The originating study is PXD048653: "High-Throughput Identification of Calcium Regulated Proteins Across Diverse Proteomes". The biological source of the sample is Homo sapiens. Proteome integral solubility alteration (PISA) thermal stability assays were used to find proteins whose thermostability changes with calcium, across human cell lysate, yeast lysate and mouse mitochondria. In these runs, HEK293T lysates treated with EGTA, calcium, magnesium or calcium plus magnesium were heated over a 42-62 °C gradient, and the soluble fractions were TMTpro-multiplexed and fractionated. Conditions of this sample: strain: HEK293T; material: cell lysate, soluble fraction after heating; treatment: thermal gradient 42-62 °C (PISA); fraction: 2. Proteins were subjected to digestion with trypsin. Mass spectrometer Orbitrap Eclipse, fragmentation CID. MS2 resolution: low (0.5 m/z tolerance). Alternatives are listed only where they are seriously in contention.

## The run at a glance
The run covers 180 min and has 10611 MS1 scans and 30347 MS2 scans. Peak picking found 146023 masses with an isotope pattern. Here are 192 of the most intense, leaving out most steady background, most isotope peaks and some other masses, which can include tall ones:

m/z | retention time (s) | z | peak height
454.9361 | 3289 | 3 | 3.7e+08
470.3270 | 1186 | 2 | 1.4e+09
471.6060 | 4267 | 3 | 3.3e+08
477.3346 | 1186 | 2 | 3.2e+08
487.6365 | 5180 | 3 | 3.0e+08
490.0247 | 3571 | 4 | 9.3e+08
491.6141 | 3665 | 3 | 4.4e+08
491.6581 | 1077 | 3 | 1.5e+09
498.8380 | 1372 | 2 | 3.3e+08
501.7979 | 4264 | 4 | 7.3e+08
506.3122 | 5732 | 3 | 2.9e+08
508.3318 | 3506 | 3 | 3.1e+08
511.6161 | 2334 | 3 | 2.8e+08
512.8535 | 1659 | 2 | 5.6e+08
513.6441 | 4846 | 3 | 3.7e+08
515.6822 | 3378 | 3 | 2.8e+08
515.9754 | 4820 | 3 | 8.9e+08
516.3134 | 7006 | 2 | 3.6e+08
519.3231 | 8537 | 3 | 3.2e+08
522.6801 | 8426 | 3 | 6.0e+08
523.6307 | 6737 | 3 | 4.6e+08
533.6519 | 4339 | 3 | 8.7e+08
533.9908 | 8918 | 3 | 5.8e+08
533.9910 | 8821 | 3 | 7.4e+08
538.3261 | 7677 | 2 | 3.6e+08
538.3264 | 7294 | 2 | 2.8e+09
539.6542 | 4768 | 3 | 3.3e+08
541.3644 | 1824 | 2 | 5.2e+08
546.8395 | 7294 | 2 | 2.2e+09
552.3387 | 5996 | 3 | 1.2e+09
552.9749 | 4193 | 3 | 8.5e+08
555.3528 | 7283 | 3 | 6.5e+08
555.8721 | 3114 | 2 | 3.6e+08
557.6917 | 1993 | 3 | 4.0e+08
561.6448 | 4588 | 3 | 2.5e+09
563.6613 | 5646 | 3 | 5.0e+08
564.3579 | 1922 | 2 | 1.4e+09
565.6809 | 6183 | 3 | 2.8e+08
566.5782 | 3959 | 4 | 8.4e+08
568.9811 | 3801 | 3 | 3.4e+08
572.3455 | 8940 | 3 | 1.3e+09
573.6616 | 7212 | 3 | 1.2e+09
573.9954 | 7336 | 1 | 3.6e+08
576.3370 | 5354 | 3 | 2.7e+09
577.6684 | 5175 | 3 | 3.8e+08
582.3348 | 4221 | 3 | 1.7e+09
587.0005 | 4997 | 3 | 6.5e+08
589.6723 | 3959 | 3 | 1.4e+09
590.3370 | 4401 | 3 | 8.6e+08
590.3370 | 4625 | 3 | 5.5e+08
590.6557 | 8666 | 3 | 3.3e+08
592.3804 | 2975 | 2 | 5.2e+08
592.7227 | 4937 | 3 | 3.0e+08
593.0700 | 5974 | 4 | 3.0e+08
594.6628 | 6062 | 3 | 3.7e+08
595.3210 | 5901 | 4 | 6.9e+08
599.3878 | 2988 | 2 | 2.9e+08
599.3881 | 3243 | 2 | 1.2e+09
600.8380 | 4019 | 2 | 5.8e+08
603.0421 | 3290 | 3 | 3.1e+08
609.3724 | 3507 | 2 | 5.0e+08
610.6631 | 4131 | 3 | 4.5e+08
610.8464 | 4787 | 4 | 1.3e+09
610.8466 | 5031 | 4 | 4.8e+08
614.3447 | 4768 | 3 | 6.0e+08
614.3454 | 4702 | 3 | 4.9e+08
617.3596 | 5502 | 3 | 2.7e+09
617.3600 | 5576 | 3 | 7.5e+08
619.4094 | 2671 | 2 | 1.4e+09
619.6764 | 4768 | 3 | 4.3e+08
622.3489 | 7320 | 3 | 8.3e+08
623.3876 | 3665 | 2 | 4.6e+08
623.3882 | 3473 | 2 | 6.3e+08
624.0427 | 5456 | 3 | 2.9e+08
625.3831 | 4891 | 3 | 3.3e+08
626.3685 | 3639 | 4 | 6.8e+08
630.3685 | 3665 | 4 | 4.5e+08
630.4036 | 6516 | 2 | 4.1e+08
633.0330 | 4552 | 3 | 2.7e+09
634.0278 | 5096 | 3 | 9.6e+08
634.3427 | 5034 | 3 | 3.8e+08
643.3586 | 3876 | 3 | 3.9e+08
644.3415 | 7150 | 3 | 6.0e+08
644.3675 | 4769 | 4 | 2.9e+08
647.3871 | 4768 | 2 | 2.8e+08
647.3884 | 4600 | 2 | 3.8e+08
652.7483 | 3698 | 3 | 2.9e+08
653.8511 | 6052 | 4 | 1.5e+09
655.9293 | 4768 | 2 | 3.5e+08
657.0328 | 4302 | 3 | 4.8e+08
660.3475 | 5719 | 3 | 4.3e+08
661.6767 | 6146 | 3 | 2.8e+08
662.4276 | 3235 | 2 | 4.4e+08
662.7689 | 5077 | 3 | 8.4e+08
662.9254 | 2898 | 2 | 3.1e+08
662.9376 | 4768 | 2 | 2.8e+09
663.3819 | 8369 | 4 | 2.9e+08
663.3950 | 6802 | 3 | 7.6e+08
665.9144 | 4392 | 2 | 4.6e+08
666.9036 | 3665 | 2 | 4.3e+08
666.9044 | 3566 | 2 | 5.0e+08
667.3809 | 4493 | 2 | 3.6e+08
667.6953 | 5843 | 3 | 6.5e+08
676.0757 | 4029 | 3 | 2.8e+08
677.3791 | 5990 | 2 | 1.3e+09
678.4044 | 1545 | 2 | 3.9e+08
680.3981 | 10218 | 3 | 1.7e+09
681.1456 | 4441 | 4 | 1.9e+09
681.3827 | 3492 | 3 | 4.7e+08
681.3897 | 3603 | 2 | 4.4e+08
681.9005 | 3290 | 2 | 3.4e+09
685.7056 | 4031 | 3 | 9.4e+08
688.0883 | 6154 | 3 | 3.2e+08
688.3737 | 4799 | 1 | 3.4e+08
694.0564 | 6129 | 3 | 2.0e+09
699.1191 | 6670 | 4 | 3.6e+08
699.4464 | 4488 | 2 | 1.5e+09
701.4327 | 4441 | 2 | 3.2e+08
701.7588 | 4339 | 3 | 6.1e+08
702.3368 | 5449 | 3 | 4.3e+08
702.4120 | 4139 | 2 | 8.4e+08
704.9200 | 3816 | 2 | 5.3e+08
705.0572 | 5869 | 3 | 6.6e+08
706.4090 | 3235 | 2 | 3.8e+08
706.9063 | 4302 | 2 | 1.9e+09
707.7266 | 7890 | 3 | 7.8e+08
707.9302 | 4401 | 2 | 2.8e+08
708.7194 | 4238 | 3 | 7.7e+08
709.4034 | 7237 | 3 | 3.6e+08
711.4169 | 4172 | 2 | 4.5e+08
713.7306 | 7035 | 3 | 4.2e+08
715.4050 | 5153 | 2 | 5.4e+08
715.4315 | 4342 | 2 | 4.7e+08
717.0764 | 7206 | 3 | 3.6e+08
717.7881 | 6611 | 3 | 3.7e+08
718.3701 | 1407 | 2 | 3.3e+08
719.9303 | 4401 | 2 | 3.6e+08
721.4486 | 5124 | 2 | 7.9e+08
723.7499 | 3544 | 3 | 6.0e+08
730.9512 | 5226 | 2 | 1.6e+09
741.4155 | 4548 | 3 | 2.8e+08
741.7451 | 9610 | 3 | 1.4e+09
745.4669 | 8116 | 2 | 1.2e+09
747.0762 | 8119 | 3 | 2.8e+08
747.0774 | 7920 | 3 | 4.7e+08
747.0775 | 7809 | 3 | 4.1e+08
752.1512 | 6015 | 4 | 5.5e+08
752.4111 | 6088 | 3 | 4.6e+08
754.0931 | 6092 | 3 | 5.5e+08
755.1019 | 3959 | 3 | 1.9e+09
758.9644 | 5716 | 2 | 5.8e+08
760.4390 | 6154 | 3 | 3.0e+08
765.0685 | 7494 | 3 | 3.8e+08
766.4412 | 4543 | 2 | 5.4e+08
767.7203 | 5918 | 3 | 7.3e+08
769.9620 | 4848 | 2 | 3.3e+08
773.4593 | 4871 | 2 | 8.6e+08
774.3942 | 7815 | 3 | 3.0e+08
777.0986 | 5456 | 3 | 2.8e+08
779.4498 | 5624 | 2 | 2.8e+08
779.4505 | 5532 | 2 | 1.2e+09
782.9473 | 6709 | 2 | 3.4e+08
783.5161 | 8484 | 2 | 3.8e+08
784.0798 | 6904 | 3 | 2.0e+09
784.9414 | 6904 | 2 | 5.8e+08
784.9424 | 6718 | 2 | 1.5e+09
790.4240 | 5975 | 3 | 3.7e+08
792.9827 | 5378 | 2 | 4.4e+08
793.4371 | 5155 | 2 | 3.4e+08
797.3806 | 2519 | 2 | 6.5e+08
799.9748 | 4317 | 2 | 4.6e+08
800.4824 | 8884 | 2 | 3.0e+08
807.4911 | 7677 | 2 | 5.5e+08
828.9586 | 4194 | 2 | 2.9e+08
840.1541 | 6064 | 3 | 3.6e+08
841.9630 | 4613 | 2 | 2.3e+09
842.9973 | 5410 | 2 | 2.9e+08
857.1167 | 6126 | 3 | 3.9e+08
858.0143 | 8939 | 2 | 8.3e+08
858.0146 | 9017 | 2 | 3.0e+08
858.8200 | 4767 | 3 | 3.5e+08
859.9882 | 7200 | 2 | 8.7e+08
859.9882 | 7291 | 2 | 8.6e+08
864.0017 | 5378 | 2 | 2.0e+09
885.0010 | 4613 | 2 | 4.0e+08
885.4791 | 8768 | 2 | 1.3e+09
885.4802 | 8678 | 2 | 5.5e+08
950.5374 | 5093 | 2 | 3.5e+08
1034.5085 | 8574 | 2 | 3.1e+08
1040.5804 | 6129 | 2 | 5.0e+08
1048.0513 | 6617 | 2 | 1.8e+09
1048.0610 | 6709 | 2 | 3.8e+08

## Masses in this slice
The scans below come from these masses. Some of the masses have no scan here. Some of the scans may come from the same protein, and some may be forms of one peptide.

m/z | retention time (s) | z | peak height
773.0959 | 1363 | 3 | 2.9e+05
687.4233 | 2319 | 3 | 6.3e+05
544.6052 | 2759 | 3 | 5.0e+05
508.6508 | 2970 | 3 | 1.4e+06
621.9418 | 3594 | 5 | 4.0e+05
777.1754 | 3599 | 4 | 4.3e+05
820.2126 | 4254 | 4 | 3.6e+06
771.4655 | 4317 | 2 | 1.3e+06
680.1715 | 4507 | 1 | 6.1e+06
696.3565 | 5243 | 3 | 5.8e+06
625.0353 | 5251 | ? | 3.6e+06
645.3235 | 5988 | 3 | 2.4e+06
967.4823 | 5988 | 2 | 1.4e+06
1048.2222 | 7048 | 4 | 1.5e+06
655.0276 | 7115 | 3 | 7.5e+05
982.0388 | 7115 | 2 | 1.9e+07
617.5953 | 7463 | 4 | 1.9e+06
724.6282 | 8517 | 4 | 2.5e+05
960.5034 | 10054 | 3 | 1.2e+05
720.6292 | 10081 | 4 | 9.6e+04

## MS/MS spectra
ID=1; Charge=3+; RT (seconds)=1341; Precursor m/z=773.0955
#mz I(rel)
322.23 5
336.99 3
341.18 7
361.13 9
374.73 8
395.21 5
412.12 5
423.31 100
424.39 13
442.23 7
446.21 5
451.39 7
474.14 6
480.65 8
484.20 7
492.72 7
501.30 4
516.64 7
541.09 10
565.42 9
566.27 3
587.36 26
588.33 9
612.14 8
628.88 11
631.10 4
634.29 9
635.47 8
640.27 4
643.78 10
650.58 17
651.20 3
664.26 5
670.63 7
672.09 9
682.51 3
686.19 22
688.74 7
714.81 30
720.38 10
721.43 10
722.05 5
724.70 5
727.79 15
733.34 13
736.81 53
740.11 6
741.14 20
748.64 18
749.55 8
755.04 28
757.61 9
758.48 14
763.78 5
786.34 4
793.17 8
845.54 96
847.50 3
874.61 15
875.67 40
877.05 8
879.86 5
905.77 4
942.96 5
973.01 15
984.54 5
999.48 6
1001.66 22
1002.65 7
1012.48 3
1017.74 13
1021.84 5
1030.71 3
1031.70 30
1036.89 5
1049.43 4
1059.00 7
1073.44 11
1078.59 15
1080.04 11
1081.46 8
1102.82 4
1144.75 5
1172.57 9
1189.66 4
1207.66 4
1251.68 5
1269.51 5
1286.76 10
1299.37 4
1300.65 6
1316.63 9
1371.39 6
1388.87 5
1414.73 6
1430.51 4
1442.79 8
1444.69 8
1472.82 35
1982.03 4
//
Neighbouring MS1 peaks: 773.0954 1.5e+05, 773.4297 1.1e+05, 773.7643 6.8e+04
Candidate sequences:
1. [TMTpro]-RQSNVAAPGDATPPAEK[TMTpro] - 99%
From: Serine/threonine-protein phosphatase 1 regulatory subunit 10 (PPP1R10, Q96QC0)
Fragment matches:
y1 451.39
y4 748.64
y5 845.54
y5^2+ 423.31
y7 1017.74
y9 1189.66
y10 1286.76
y10^2+ 643.78
y12^2+ 714.81
b7 1031.70
b7^2+ 516.64
b10 1300.65
b12 1472.82
b12^2+ 736.81
y4 M+1 749.55

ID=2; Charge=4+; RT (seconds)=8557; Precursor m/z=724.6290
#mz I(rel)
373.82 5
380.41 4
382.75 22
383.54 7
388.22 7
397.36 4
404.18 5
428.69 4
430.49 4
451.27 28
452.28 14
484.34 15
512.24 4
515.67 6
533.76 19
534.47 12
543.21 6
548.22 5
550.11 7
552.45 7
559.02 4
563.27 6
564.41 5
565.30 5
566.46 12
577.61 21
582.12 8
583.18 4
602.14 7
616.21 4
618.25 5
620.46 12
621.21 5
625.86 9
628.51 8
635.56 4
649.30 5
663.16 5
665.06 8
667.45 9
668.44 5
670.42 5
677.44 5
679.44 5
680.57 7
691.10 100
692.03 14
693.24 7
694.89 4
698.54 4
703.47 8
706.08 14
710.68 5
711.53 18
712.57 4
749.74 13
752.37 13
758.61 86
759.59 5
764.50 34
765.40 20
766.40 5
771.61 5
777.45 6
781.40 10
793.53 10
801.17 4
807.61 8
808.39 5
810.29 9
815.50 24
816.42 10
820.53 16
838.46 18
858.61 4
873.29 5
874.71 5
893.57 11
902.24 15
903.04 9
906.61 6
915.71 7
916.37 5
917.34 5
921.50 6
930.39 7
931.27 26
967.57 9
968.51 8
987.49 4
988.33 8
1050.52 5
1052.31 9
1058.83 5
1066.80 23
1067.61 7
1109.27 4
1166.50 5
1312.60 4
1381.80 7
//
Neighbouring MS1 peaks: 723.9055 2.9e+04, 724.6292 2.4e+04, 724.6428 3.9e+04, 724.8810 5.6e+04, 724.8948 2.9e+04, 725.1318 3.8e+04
Candidate sequences:
1. [TMTpro]-DSITVFVSNLPYSM[Oxidation]QEPDTK[TMTpro] - 99%
From: Spliceosome associated factor 3, U4/U6 recycling protein (SART3, Q15020)
Fragment matches:
y1 451.27
y2 552.45
y3 667.45
y4 764.50
y4^2+ 382.75
y5 893.57
y10^2+ 758.61
y13^2+ 915.71
b3 620.46
b5 820.53
b6 967.57
b6^2+ 484.34
b10^2+ 691.10
y2-H2O 534.47
b4-H2O 703.47
b16^2+ or b7 1066.80
y3 M+1 668.44
y4 M+1 765.40

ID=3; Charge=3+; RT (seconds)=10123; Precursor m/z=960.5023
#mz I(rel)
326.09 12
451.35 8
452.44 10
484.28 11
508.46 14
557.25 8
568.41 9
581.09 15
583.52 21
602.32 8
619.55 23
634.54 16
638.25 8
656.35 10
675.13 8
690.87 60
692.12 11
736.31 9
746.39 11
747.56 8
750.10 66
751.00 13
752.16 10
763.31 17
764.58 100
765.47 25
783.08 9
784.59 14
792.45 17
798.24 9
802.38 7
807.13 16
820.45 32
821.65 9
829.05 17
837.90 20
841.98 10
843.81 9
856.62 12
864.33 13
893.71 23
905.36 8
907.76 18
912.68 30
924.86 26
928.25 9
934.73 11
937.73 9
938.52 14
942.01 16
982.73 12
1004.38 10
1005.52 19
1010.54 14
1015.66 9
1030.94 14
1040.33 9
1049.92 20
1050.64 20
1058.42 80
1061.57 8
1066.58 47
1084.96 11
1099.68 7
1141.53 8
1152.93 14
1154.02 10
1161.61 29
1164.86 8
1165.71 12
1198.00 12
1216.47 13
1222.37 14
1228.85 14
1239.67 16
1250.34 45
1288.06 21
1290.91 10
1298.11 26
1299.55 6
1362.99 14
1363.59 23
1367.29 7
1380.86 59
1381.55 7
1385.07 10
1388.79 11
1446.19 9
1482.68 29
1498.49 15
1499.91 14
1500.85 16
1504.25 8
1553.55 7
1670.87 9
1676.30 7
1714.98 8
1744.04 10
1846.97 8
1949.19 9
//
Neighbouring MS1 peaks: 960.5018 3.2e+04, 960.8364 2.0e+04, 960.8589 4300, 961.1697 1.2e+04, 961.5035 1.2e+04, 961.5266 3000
Compared with scan 2, the neutral mass is about 16.00 Da lighter. The peaks in common include that scan's b5, b10^2+, y1, y4 and y5. Moved by the same mass, divided by the ion's charge: scan 2's y13^2+ to 907.76.
Candidate sequences:
1. [TMTpro]-DSITVFVSNLPYSMQEPDTK[TMTpro] - 99%
From: Spliceosome associated factor 3, U4/U6 recycling protein (SART3, Q15020)
Fragment matches:
y1 451.35
y4 764.58
y5 893.71
y8 1239.67
y10 1499.91
y10^2+ 750.10
y11^2+ 807.13
y13^2+ 907.76
y15^2+ 1030.94
b5 820.45
b7 1066.58
b10 1380.86
b10^2+ 690.87
b16^2+ 1058.42
b18^2+ 1164.86
b3-H2O 602.32
b5-H2O 802.38
y12^2+ or b13^2+ 864.33
y4 M+1 765.47
b5 M+1 821.65
y10 M+1 1500.85

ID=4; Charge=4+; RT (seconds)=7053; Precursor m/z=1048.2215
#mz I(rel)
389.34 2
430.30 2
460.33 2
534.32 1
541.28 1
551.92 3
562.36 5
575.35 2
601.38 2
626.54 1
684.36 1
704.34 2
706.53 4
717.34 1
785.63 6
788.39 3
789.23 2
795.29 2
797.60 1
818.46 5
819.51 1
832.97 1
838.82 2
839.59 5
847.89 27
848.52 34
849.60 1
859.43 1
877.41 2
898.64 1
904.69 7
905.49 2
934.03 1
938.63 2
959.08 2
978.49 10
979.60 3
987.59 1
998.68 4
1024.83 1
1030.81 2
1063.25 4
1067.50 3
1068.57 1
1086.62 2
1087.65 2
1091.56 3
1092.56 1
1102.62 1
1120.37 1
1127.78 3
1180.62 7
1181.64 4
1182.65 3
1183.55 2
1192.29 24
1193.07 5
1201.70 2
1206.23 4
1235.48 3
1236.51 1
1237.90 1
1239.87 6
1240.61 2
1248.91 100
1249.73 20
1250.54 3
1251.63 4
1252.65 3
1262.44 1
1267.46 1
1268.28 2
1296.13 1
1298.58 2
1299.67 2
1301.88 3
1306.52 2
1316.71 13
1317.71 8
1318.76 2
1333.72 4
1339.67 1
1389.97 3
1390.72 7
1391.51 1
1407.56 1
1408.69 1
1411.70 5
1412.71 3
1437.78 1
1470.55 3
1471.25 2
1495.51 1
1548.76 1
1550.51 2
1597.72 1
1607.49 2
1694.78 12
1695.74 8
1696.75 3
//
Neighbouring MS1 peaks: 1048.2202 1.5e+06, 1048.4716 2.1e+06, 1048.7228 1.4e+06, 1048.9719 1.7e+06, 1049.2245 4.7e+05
Candidate sequences:
1. [TMTpro]-GAEPEAQDVDPRPEAEEEELPWC[Carbamidomethyl]C[Carbamidomethyl]IC[Carbamidomethyl]NEDATLR - 99%
From: Abscission/NoCut checkpoint regulator (ZFYVE19, Q96K21)
Fragment matches:
y3 389.34
y5 575.35
y7 818.46
y8 978.49
y9 1091.56
y10 1251.63
y11 1411.70
y11^2+ 706.53
y13 1694.78
y13^2+ 847.89
y14^2+ 904.69
b3 562.36
b5 788.39
b10 1316.71
b12^2+ 785.63
b16^2+ 998.68
b17^2+ 1063.25
b18^2+ 1127.78
b19^2+ 1192.29
b20^2+ 1248.91
b10-NH3 1299.67
y7 M+1 819.51
y8 M+1 979.60
y9 M+1 1092.56
y10 M+1 1252.65
b10 M+1 1317.71
y11 M+1 1412.71
y13 M+1 1695.74

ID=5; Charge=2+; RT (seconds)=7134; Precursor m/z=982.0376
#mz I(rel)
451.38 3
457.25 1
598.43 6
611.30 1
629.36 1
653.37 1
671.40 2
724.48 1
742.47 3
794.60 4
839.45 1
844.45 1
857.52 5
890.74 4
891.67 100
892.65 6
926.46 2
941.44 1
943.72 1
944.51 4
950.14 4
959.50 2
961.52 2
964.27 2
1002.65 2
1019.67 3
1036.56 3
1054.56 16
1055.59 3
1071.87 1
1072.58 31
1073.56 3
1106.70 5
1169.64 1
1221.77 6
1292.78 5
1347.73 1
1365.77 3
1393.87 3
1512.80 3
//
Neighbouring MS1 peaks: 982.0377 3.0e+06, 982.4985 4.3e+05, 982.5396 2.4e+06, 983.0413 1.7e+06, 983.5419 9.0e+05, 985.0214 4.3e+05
Candidate sequences:
1. LDLDLTADSQPPVFK[TMTpro] - 99%
From: Transcription intermediary factor 1-beta (TRIM28, Q13263)
Fragment matches:
y1 451.38
y2 598.43
y4 794.60
y5 891.67
y6 1019.67
y7 1106.70
y8 1221.77
y9 1292.78
y10 1393.87
b4 457.25
b6 671.40
b7 742.47
b8 857.52
b9 944.51
b10 1072.58
b11 1169.64
b13 1365.77
b14 1512.80
y6-NH3 1002.65
b6-H2O 653.37
b7-H2O 724.48
b8-H2O 839.45
b9-H2O 926.46
b10-H2O 1054.56
b13-H2O 1347.73
y5 M+1 892.65
b10 M+1 1073.56

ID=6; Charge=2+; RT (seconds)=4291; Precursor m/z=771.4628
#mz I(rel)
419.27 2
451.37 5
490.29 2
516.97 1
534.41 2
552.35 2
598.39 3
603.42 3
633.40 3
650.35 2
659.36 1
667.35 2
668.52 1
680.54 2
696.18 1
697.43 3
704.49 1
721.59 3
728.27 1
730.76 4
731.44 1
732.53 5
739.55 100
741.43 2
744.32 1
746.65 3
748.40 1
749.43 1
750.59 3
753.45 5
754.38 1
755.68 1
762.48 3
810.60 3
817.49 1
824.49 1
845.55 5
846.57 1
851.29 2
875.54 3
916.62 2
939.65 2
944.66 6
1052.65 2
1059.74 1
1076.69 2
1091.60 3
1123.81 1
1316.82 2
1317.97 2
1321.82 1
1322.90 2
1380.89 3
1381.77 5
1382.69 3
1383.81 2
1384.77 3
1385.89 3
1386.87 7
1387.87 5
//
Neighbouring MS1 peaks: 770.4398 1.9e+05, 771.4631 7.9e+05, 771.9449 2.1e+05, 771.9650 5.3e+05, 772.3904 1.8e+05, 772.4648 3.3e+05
Candidate sequences:
1. [TMTpro]-NALEIVM[Oxidation]K[TMTpro] - 99%
From: Protein strawberry notch homolog 1 (SBNO1, A3KN83)
Fragment matches:
y1 451.37
y2 598.39
y3 697.43
y4 810.60
y5 939.65
b3 603.42
b4 732.53
b5 845.55
b6 944.66
b7 1091.60
precursor-H2O^2+ 762.48
b5 M+1 846.57

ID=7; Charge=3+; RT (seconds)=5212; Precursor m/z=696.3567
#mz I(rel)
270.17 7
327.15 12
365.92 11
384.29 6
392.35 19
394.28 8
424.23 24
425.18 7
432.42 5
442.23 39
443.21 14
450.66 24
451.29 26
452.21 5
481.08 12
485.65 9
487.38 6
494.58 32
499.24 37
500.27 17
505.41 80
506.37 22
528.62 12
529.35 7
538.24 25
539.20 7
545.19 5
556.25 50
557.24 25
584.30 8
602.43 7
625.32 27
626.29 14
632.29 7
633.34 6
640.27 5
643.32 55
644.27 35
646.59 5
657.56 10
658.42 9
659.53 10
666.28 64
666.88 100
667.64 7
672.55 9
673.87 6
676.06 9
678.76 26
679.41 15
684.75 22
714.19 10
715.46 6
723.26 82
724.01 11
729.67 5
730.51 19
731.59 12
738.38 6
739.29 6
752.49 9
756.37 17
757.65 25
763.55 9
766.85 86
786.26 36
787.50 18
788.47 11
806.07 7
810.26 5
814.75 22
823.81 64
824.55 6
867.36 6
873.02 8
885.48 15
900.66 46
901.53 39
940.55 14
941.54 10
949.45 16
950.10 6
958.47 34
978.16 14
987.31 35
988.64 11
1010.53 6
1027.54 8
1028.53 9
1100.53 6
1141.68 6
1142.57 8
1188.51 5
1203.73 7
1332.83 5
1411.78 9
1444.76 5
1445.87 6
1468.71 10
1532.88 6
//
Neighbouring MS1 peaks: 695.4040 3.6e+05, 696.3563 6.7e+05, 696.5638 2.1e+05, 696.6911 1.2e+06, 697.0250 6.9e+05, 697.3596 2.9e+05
Candidate sequences:
1. [TMTpro]-SLPGAGLSSQELSGGPGDGP - 99%
From: Transcription intermediary factor 1-beta (TRIM28, Q13263)
Fragment matches:
y5 442.23
y6 499.24
y7 556.25
y8 643.32
y9 756.37
y10 885.48
y12 1100.53
b1 392.35
b2 505.41
b3 602.43
b4 659.53
b5 730.51
b5^2+ 365.92
b11^2+ 666.28
b12 1444.76
b12^2+ 723.26
b13^2+ 766.85
b15^2+ 823.81
b18^2+ 958.47
y3-H2O 270.17
y4-H2O 327.15
y5-H2O 424.23
y7-H2O 538.24
y8-H2O 625.32
y9-H2O 738.38
y17-NH3 1468.71
b2-H2O 487.38
b11-H2O^2+ 657.56
b13-H2O^2+ 757.65
b17^2+ or b7 900.66
y5-H2O M+1 425.18
y5 M+1 443.21
b2 M+1 506.37
y7-H2O M+1 539.20
y8-H2O M+1 626.29

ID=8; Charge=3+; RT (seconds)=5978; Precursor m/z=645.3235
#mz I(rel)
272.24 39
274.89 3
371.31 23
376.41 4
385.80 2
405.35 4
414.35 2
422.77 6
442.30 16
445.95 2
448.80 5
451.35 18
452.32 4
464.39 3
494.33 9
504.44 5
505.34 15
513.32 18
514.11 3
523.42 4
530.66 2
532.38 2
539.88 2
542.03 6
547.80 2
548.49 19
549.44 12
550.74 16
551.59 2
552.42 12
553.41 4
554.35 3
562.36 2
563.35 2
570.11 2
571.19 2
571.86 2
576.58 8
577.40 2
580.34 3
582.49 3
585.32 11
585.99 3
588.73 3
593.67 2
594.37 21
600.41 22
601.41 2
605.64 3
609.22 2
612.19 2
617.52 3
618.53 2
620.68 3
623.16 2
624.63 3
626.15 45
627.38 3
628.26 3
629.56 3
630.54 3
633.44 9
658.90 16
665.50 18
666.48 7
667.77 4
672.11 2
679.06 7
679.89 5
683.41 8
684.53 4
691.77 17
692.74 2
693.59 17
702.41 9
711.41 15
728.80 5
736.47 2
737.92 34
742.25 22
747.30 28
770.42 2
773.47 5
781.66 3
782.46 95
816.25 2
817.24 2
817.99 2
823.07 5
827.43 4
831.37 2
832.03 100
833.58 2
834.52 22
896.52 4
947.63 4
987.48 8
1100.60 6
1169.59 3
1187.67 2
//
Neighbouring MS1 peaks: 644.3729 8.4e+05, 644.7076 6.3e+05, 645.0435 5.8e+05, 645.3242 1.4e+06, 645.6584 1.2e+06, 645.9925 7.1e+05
Candidate sequences:
1. [TMTpro]-AFC[Carbamidomethyl]SGC[Carbamidomethyl]LSFSAAVPR - 99%
From: Abscission/NoCut checkpoint regulator (ZFYVE19, Q96K21)
Fragment matches:
y2 272.24
y3 371.31
y4 442.30
y5 513.32
y6 600.41
y8 834.52
y9 947.63
y12^2+ 626.15
b1 376.41
b2 523.42
b3 683.41
b4 770.42
b5 827.43
b6 987.48
b6^2+ 494.33
b7 1100.60
b7^2+ 550.74
b8^2+ 594.37
b10^2+ 711.41
b12^2+ 782.46
b13^2+ 832.03
b2-H2O 505.34
b8-H2O 1169.59
b8-H2O^2+ 585.32
b9-H2O^2+ 658.90
b10-H2O^2+ 702.41
b11-H2O^2+ 737.92
b11^2+ or y7 747.30
y6 M+1 601.41
b3 M+1 684.53

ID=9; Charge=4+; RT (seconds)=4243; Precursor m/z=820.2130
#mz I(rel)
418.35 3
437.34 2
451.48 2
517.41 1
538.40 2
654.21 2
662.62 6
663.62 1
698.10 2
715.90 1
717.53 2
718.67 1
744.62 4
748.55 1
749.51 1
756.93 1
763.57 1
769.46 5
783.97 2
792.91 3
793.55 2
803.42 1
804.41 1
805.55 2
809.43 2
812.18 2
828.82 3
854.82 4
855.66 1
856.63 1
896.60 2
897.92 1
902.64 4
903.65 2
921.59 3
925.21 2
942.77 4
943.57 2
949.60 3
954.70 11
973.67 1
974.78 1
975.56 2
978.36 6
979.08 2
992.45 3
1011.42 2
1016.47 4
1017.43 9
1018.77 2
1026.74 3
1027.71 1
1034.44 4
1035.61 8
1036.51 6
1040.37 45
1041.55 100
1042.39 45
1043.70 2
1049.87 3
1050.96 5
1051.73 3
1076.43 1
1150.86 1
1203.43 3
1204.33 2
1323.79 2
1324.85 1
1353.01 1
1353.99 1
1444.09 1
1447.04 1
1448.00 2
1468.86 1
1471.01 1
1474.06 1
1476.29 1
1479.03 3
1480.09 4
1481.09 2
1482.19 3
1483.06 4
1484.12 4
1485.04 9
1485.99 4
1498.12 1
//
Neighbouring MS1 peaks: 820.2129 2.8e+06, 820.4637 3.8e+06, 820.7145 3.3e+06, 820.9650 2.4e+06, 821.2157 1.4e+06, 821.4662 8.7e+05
Candidate sequences:
1. [TMTpro]-IVAERPGTNSTGPAPMAPPRAPGPLSK[TMTpro] - 99%
From: Transcription intermediary factor 1-beta (TRIM28, Q13263)
Fragment matches:
y5 805.55
y6 902.64
y10^2+ 662.62
y22^2+ 1203.43
b1 418.35
b12^2+ 744.62
b17^2+ 978.36
b18^2+ 1026.74
b18-H2O^2+ 1017.43
y6 M+1 903.65

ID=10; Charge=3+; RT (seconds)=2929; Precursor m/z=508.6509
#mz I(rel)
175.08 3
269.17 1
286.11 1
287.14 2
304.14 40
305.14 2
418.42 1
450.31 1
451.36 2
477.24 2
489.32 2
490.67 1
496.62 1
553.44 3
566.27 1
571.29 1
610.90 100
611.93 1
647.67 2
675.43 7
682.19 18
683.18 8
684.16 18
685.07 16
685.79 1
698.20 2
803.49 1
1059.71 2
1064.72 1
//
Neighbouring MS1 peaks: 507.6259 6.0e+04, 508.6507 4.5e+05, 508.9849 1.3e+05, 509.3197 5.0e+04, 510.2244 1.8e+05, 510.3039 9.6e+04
Candidate sequences:
1. [TMTpro]-LAALK[TMTpro]DER - 98%
From: Abscission/NoCut checkpoint regulator (ZFYVE19, Q96K21)
Fragment matches:
y1 175.08
y2 304.14
b5^2+ 553.44
b6^2+ 610.90
b7^2+ 675.43

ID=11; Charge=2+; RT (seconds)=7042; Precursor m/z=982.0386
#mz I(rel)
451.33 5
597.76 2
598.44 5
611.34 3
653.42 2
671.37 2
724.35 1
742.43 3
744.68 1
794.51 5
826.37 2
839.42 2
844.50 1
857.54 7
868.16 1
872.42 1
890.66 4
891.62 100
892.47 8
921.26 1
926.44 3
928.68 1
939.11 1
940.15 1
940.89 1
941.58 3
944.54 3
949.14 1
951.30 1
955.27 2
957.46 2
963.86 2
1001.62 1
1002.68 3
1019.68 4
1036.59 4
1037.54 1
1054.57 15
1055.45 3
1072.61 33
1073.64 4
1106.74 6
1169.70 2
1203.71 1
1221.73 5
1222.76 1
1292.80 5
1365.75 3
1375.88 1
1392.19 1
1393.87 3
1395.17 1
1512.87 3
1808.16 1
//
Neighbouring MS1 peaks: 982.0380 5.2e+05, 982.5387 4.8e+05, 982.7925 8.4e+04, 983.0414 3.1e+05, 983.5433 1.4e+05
Same precursor as scan 5, but 2 min earlier. Recurring here: scan 5's y2, y4, y5, y6, y7, y8, y9 and y10.
Candidate sequences:
1. LDLDLTADSQPPVFK[TMTpro] - 99%
From: Transcription intermediary factor 1-beta (TRIM28, Q13263)
Fragment matches:
y1 451.33
y2 598.44
y4 794.51
y5 891.62
y6 1019.68
y7 1106.74
y8 1221.73
y8^2+ 611.34
y9 1292.80
y10 1393.87
b6 671.37
b7 742.43
b8 857.54
b9 944.54
b10 1072.61
b13 1365.75
b14 1512.87
y6-NH3 1002.68
b6-H2O 653.42
b8-H2O 839.42
b9-H2O 926.44
b10-H2O 1054.57
y5 M+1 892.47
b10 M+1 1073.64
y8 M+1 1222.76

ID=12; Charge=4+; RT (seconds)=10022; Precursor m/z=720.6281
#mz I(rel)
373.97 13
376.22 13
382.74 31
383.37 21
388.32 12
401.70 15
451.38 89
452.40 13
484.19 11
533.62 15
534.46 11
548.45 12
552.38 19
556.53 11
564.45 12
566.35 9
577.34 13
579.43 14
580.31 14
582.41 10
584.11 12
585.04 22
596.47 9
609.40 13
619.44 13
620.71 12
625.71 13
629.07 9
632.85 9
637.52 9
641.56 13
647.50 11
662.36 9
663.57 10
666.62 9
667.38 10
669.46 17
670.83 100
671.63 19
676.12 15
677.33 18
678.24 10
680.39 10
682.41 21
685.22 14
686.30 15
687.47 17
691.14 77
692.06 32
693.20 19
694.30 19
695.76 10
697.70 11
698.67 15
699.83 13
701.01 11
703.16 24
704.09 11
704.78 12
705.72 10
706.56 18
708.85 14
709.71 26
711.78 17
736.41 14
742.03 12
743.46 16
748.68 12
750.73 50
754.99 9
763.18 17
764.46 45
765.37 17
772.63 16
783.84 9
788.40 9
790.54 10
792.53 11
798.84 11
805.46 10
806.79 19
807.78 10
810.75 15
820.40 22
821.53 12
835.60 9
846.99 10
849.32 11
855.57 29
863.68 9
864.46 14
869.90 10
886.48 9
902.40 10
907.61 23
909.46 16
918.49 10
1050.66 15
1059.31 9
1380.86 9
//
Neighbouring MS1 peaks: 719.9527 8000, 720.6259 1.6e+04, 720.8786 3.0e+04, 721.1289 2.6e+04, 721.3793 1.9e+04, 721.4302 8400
The same neutral mass as scan 3, at another charge, but 2 min earlier. Recurring here: that scan's b5, b10, b10^2+, y1, y4 and y13^2+.
Candidate sequences:
1. [TMTpro]-DSITVFVSNLPYSMQEPDTK[TMTpro] - 99%
From: Spliceosome associated factor 3, U4/U6 recycling protein (SART3, Q15020)
Fragment matches:
y1 451.38
y2 552.38
y3 667.38
y4 764.46
y4^2+ 382.74
y10^2+ 750.73
y13^2+ 907.61
b5 820.40
b10 1380.86
b10^2+ 691.14
y1 M+1 452.40
y4 M+1 765.37
b5 M+1 821.53

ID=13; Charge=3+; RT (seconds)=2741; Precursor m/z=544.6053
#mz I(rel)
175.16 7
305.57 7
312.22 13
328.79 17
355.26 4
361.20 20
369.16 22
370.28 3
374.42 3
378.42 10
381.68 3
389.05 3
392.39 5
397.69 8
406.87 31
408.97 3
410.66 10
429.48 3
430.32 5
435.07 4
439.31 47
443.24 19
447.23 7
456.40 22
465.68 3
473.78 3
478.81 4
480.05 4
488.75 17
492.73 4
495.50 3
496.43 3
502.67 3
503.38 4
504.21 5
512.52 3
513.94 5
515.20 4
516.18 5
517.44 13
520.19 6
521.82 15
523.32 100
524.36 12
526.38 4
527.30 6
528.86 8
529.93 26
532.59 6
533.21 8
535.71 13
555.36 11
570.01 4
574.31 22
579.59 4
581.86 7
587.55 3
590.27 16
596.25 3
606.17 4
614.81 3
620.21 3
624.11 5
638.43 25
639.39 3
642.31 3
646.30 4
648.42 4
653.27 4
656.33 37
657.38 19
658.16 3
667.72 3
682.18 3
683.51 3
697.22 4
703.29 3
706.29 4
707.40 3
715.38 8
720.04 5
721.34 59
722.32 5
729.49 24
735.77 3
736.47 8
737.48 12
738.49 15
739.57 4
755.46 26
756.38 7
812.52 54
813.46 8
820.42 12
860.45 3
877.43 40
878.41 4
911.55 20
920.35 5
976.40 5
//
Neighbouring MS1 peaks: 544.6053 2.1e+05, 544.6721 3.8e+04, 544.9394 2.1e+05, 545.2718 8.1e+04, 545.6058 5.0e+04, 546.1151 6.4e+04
Candidate sequences:
1. [TMTpro]-SYTVGVMM[Oxidation]MHR - 75%
2. [TMTpro]-SYTVGVM[Oxidation]MMHR - 15%
3. [TMTpro]-SYTVGVMMM[Oxidation]HR - 10%
Positional isomers that this scan does not fully resolve.
From: Serpin H1 (SERPINH1, P50454)
Fragment matches, assuming the first:
y1 175.16
y2 312.22
y3 443.24
y4 590.27
y5 721.34
y5^2+ 361.20
y6 820.42
y6^2+ 410.66
y7 877.43
y7^2+ 439.31
y8 976.40
y8^2+ 488.75
b2 555.36
b3 656.33
b3^2+ 328.79
b4 755.46
b4^2+ 378.42
b5 812.52
b5^2+ 406.87
b6 911.55
b6^2+ 456.40
b7^2+ 521.82
b10^2+ 729.49
b3-H2O 638.43
b4-H2O 737.48
a2 527.30
b3-H2O M+1 639.39
b3 M+1 657.38
y5 M+1 722.32
b4 M+1 756.38
b5 M+1 813.46
y7 M+1 878.41

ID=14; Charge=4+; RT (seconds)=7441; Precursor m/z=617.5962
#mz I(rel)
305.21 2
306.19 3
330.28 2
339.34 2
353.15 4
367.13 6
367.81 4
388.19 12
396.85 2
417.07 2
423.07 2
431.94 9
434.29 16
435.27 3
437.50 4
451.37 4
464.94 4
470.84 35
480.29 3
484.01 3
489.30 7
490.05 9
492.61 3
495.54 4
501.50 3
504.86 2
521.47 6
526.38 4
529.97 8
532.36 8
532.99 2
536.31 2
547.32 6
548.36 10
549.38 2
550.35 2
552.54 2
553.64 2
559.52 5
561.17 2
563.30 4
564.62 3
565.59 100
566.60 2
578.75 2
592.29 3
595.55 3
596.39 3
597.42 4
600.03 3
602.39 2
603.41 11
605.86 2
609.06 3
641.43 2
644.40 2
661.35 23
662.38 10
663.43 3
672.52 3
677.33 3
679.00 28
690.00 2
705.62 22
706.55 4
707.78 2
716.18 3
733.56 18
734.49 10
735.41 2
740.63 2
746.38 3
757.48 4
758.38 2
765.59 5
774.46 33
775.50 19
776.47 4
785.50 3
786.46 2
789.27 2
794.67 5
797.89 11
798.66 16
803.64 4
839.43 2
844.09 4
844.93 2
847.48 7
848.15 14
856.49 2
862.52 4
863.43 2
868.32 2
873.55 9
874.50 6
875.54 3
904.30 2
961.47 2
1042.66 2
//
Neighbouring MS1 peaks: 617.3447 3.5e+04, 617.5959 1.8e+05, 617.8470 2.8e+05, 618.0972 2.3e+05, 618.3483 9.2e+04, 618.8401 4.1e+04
Candidate sequences:
1. [TMTpro]-EWLEDK[TMTpro]GQVLNIQMR - 99%
From: Lupus La protein (SSB, P05455)
Fragment matches:
y2 306.19
y4 547.32
y5 661.35
y6 774.46
y7 873.55
y14^3+ 679.00
b3 733.56
b4 862.52
b4^2+ 431.94
b6^2+ 705.62
b8^2+ 797.89
b9^2+ 847.48
y3 or b1 434.29
y5 M+1 662.38
b3 M+1 734.49
y6 M+1 775.50
b4 M+1 863.43
y7 M+1 874.50

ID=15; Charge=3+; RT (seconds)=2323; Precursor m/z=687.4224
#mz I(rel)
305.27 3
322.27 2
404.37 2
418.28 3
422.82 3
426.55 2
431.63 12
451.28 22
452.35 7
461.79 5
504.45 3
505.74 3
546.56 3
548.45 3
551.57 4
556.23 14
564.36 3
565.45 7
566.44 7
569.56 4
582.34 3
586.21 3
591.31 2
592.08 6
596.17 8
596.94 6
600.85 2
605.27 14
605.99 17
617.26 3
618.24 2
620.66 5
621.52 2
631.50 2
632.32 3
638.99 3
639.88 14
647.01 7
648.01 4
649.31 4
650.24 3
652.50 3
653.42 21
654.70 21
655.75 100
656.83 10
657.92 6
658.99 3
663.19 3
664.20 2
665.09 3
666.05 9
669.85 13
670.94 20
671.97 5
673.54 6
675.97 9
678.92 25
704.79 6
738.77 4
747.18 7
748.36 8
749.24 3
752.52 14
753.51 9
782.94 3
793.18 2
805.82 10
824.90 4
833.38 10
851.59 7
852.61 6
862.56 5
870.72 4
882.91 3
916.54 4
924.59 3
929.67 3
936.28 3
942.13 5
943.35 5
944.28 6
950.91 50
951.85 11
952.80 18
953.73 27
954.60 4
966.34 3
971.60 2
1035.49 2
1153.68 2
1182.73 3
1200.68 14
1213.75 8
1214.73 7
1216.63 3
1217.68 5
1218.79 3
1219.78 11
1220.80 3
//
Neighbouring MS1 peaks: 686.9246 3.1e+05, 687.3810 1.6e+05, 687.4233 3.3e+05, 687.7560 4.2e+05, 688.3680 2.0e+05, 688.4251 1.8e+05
Candidate sequences:
1. [TMTpro]-K[TMTpro]NASTVVVSDK[TMTpro] - 99%
From: Serine/threonine-protein phosphatase 1 regulatory subunit 10 (PPP1R10, Q96QC0)
Fragment matches:
y1 451.28
y3 653.42
y4 752.52
y6 950.91
b5^2+ 556.23
b10^2+ 805.82
y9^2+ or b6^2+ 605.27
y1 M+1 452.35
y6 M+1 951.85

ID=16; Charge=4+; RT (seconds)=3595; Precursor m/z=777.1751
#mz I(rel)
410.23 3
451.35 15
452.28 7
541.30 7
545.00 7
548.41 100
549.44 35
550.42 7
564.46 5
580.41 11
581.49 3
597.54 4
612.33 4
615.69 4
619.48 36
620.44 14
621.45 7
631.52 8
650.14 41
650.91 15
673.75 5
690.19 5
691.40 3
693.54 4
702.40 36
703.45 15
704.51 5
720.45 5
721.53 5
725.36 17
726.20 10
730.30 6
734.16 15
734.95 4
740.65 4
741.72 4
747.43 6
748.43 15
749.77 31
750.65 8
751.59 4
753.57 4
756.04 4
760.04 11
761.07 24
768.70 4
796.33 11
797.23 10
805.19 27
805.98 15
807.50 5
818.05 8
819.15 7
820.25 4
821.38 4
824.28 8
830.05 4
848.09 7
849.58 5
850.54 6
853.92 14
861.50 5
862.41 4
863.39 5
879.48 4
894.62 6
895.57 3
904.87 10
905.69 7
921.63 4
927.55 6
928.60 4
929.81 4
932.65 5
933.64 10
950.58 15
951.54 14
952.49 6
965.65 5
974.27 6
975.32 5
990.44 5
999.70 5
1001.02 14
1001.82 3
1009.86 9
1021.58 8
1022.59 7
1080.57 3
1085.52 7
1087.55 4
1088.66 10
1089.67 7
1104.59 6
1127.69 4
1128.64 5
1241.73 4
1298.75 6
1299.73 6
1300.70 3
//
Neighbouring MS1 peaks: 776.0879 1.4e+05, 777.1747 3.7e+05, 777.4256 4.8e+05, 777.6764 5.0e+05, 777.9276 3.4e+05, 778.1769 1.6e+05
Candidate sequences:
1. [TMTpro]-PSAAAPQAENGPAAAPAVAAPAATEAPK[TMTpro] - 99%
From: Spliceosome associated factor 3, U4/U6 recycling protein (SART3, Q15020)
Fragment matches:
y1 451.35
y2 548.41
y3 619.48
y4 748.43
y5 849.58
y8 1088.66
y9^2+ 580.41
y13^2+ 749.77
y17^2+ 904.87
b5 702.40
b7 927.55
b9 1127.69
b10 1241.73
b11 1298.75
b11^2+ 650.14
b15^2+ 805.19
b16^2+ 853.92
b20^2+ 1009.86
b20-H2O^2+ or b20-NH3^2+ 1001.02
y2 M+1 549.44
y3 M+1 620.44
b5 M+1 703.45
y8 M+1 1089.67

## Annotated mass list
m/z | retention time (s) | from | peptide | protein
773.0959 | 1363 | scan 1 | [TMTpro]-RQSNVAAPGDATPPAEK[TMTpro] | PPP1R10
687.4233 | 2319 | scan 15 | [TMTpro]-K[TMTpro]NASTVVVSDK[TMTpro] | PPP1R10
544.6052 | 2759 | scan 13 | [TMTpro]-SYTVGVMM[Oxidation]MHR (site uncertain) | SERPINH1
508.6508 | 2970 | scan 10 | [TMTpro]-LAALK[TMTpro]DER | ZFYVE19
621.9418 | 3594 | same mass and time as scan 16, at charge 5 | [TMTpro]-PSAAAPQAENGPAAAPAVAAPAATEAPK[TMTpro] | SART3
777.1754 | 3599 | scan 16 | [TMTpro]-PSAAAPQAENGPAAAPAVAAPAATEAPK[TMTpro] | SART3
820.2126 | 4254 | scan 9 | [TMTpro]-IVAERPGTNSTGPAPMAPPRAPGPLSK[TMTpro] | TRIM28
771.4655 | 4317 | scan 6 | [TMTpro]-NALEIVM[Oxidation]K[TMTpro] | SBNO1
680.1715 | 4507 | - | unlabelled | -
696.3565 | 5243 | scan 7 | [TMTpro]-SLPGAGLSSQELSGGPGDGP | TRIM28
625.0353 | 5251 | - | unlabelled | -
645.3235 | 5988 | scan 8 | [TMTpro]-AFC[Carbamidomethyl]SGC[Carbamidomethyl]LSFSAAVPR | ZFYVE19
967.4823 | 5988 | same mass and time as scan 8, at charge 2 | [TMTpro]-AFC[Carbamidomethyl]SGC[Carbamidomethyl]LSFSAAVPR | ZFYVE19
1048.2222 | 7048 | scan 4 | [TMTpro]-GAEPEAQDVDPRPEAEEEELPWC[Carbamidomethyl]C[Carbamidomethyl]IC[Carbamidomethyl]NEDATLR | ZFYVE19
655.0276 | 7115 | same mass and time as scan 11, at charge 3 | LDLDLTADSQPPVFK[TMTpro] | TRIM28
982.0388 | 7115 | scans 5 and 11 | LDLDLTADSQPPVFK[TMTpro] | TRIM28
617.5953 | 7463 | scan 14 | [TMTpro]-EWLEDK[TMTpro]GQVLNIQMR | SSB
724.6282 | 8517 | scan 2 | [TMTpro]-DSITVFVSNLPYSM[Oxidation]QEPDTK[TMTpro] | SART3
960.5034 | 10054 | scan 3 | [TMTpro]-DSITVFVSNLPYSMQEPDTK[TMTpro] | SART3
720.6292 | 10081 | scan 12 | [TMTpro]-DSITVFVSNLPYSMQEPDTK[TMTpro] | SART3

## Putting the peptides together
- Scans 1 and 15: 2 peptides of Serine/threonine-protein phosphatase 1 regulatory subunit 10 (PPP1R10, Q96QC0). These scans cover residues 225-235 and 245-261 of its 940 residues.
- Scans 2, 3, 12 and 16: 2 peptides of Spliceosome associated factor 3, U4/U6 recycling protein (SART3, Q15020). These scans cover residues 702-721 and 923-950 of its 963 residues.
- Scans 4, 8 and 10: 3 peptides of Abscission/NoCut checkpoint regulator (ZFYVE19, Q96K21). These scans cover residues 102-116, 203-210 and 399-431 of its 471 residues.
- Scans 5, 7, 9 and 11: 3 peptides of Transcription intermediary factor 1-beta (TRIM28, Q13263). These scans cover residues 408-434, 493-507 and 816-835 of its 835 residues.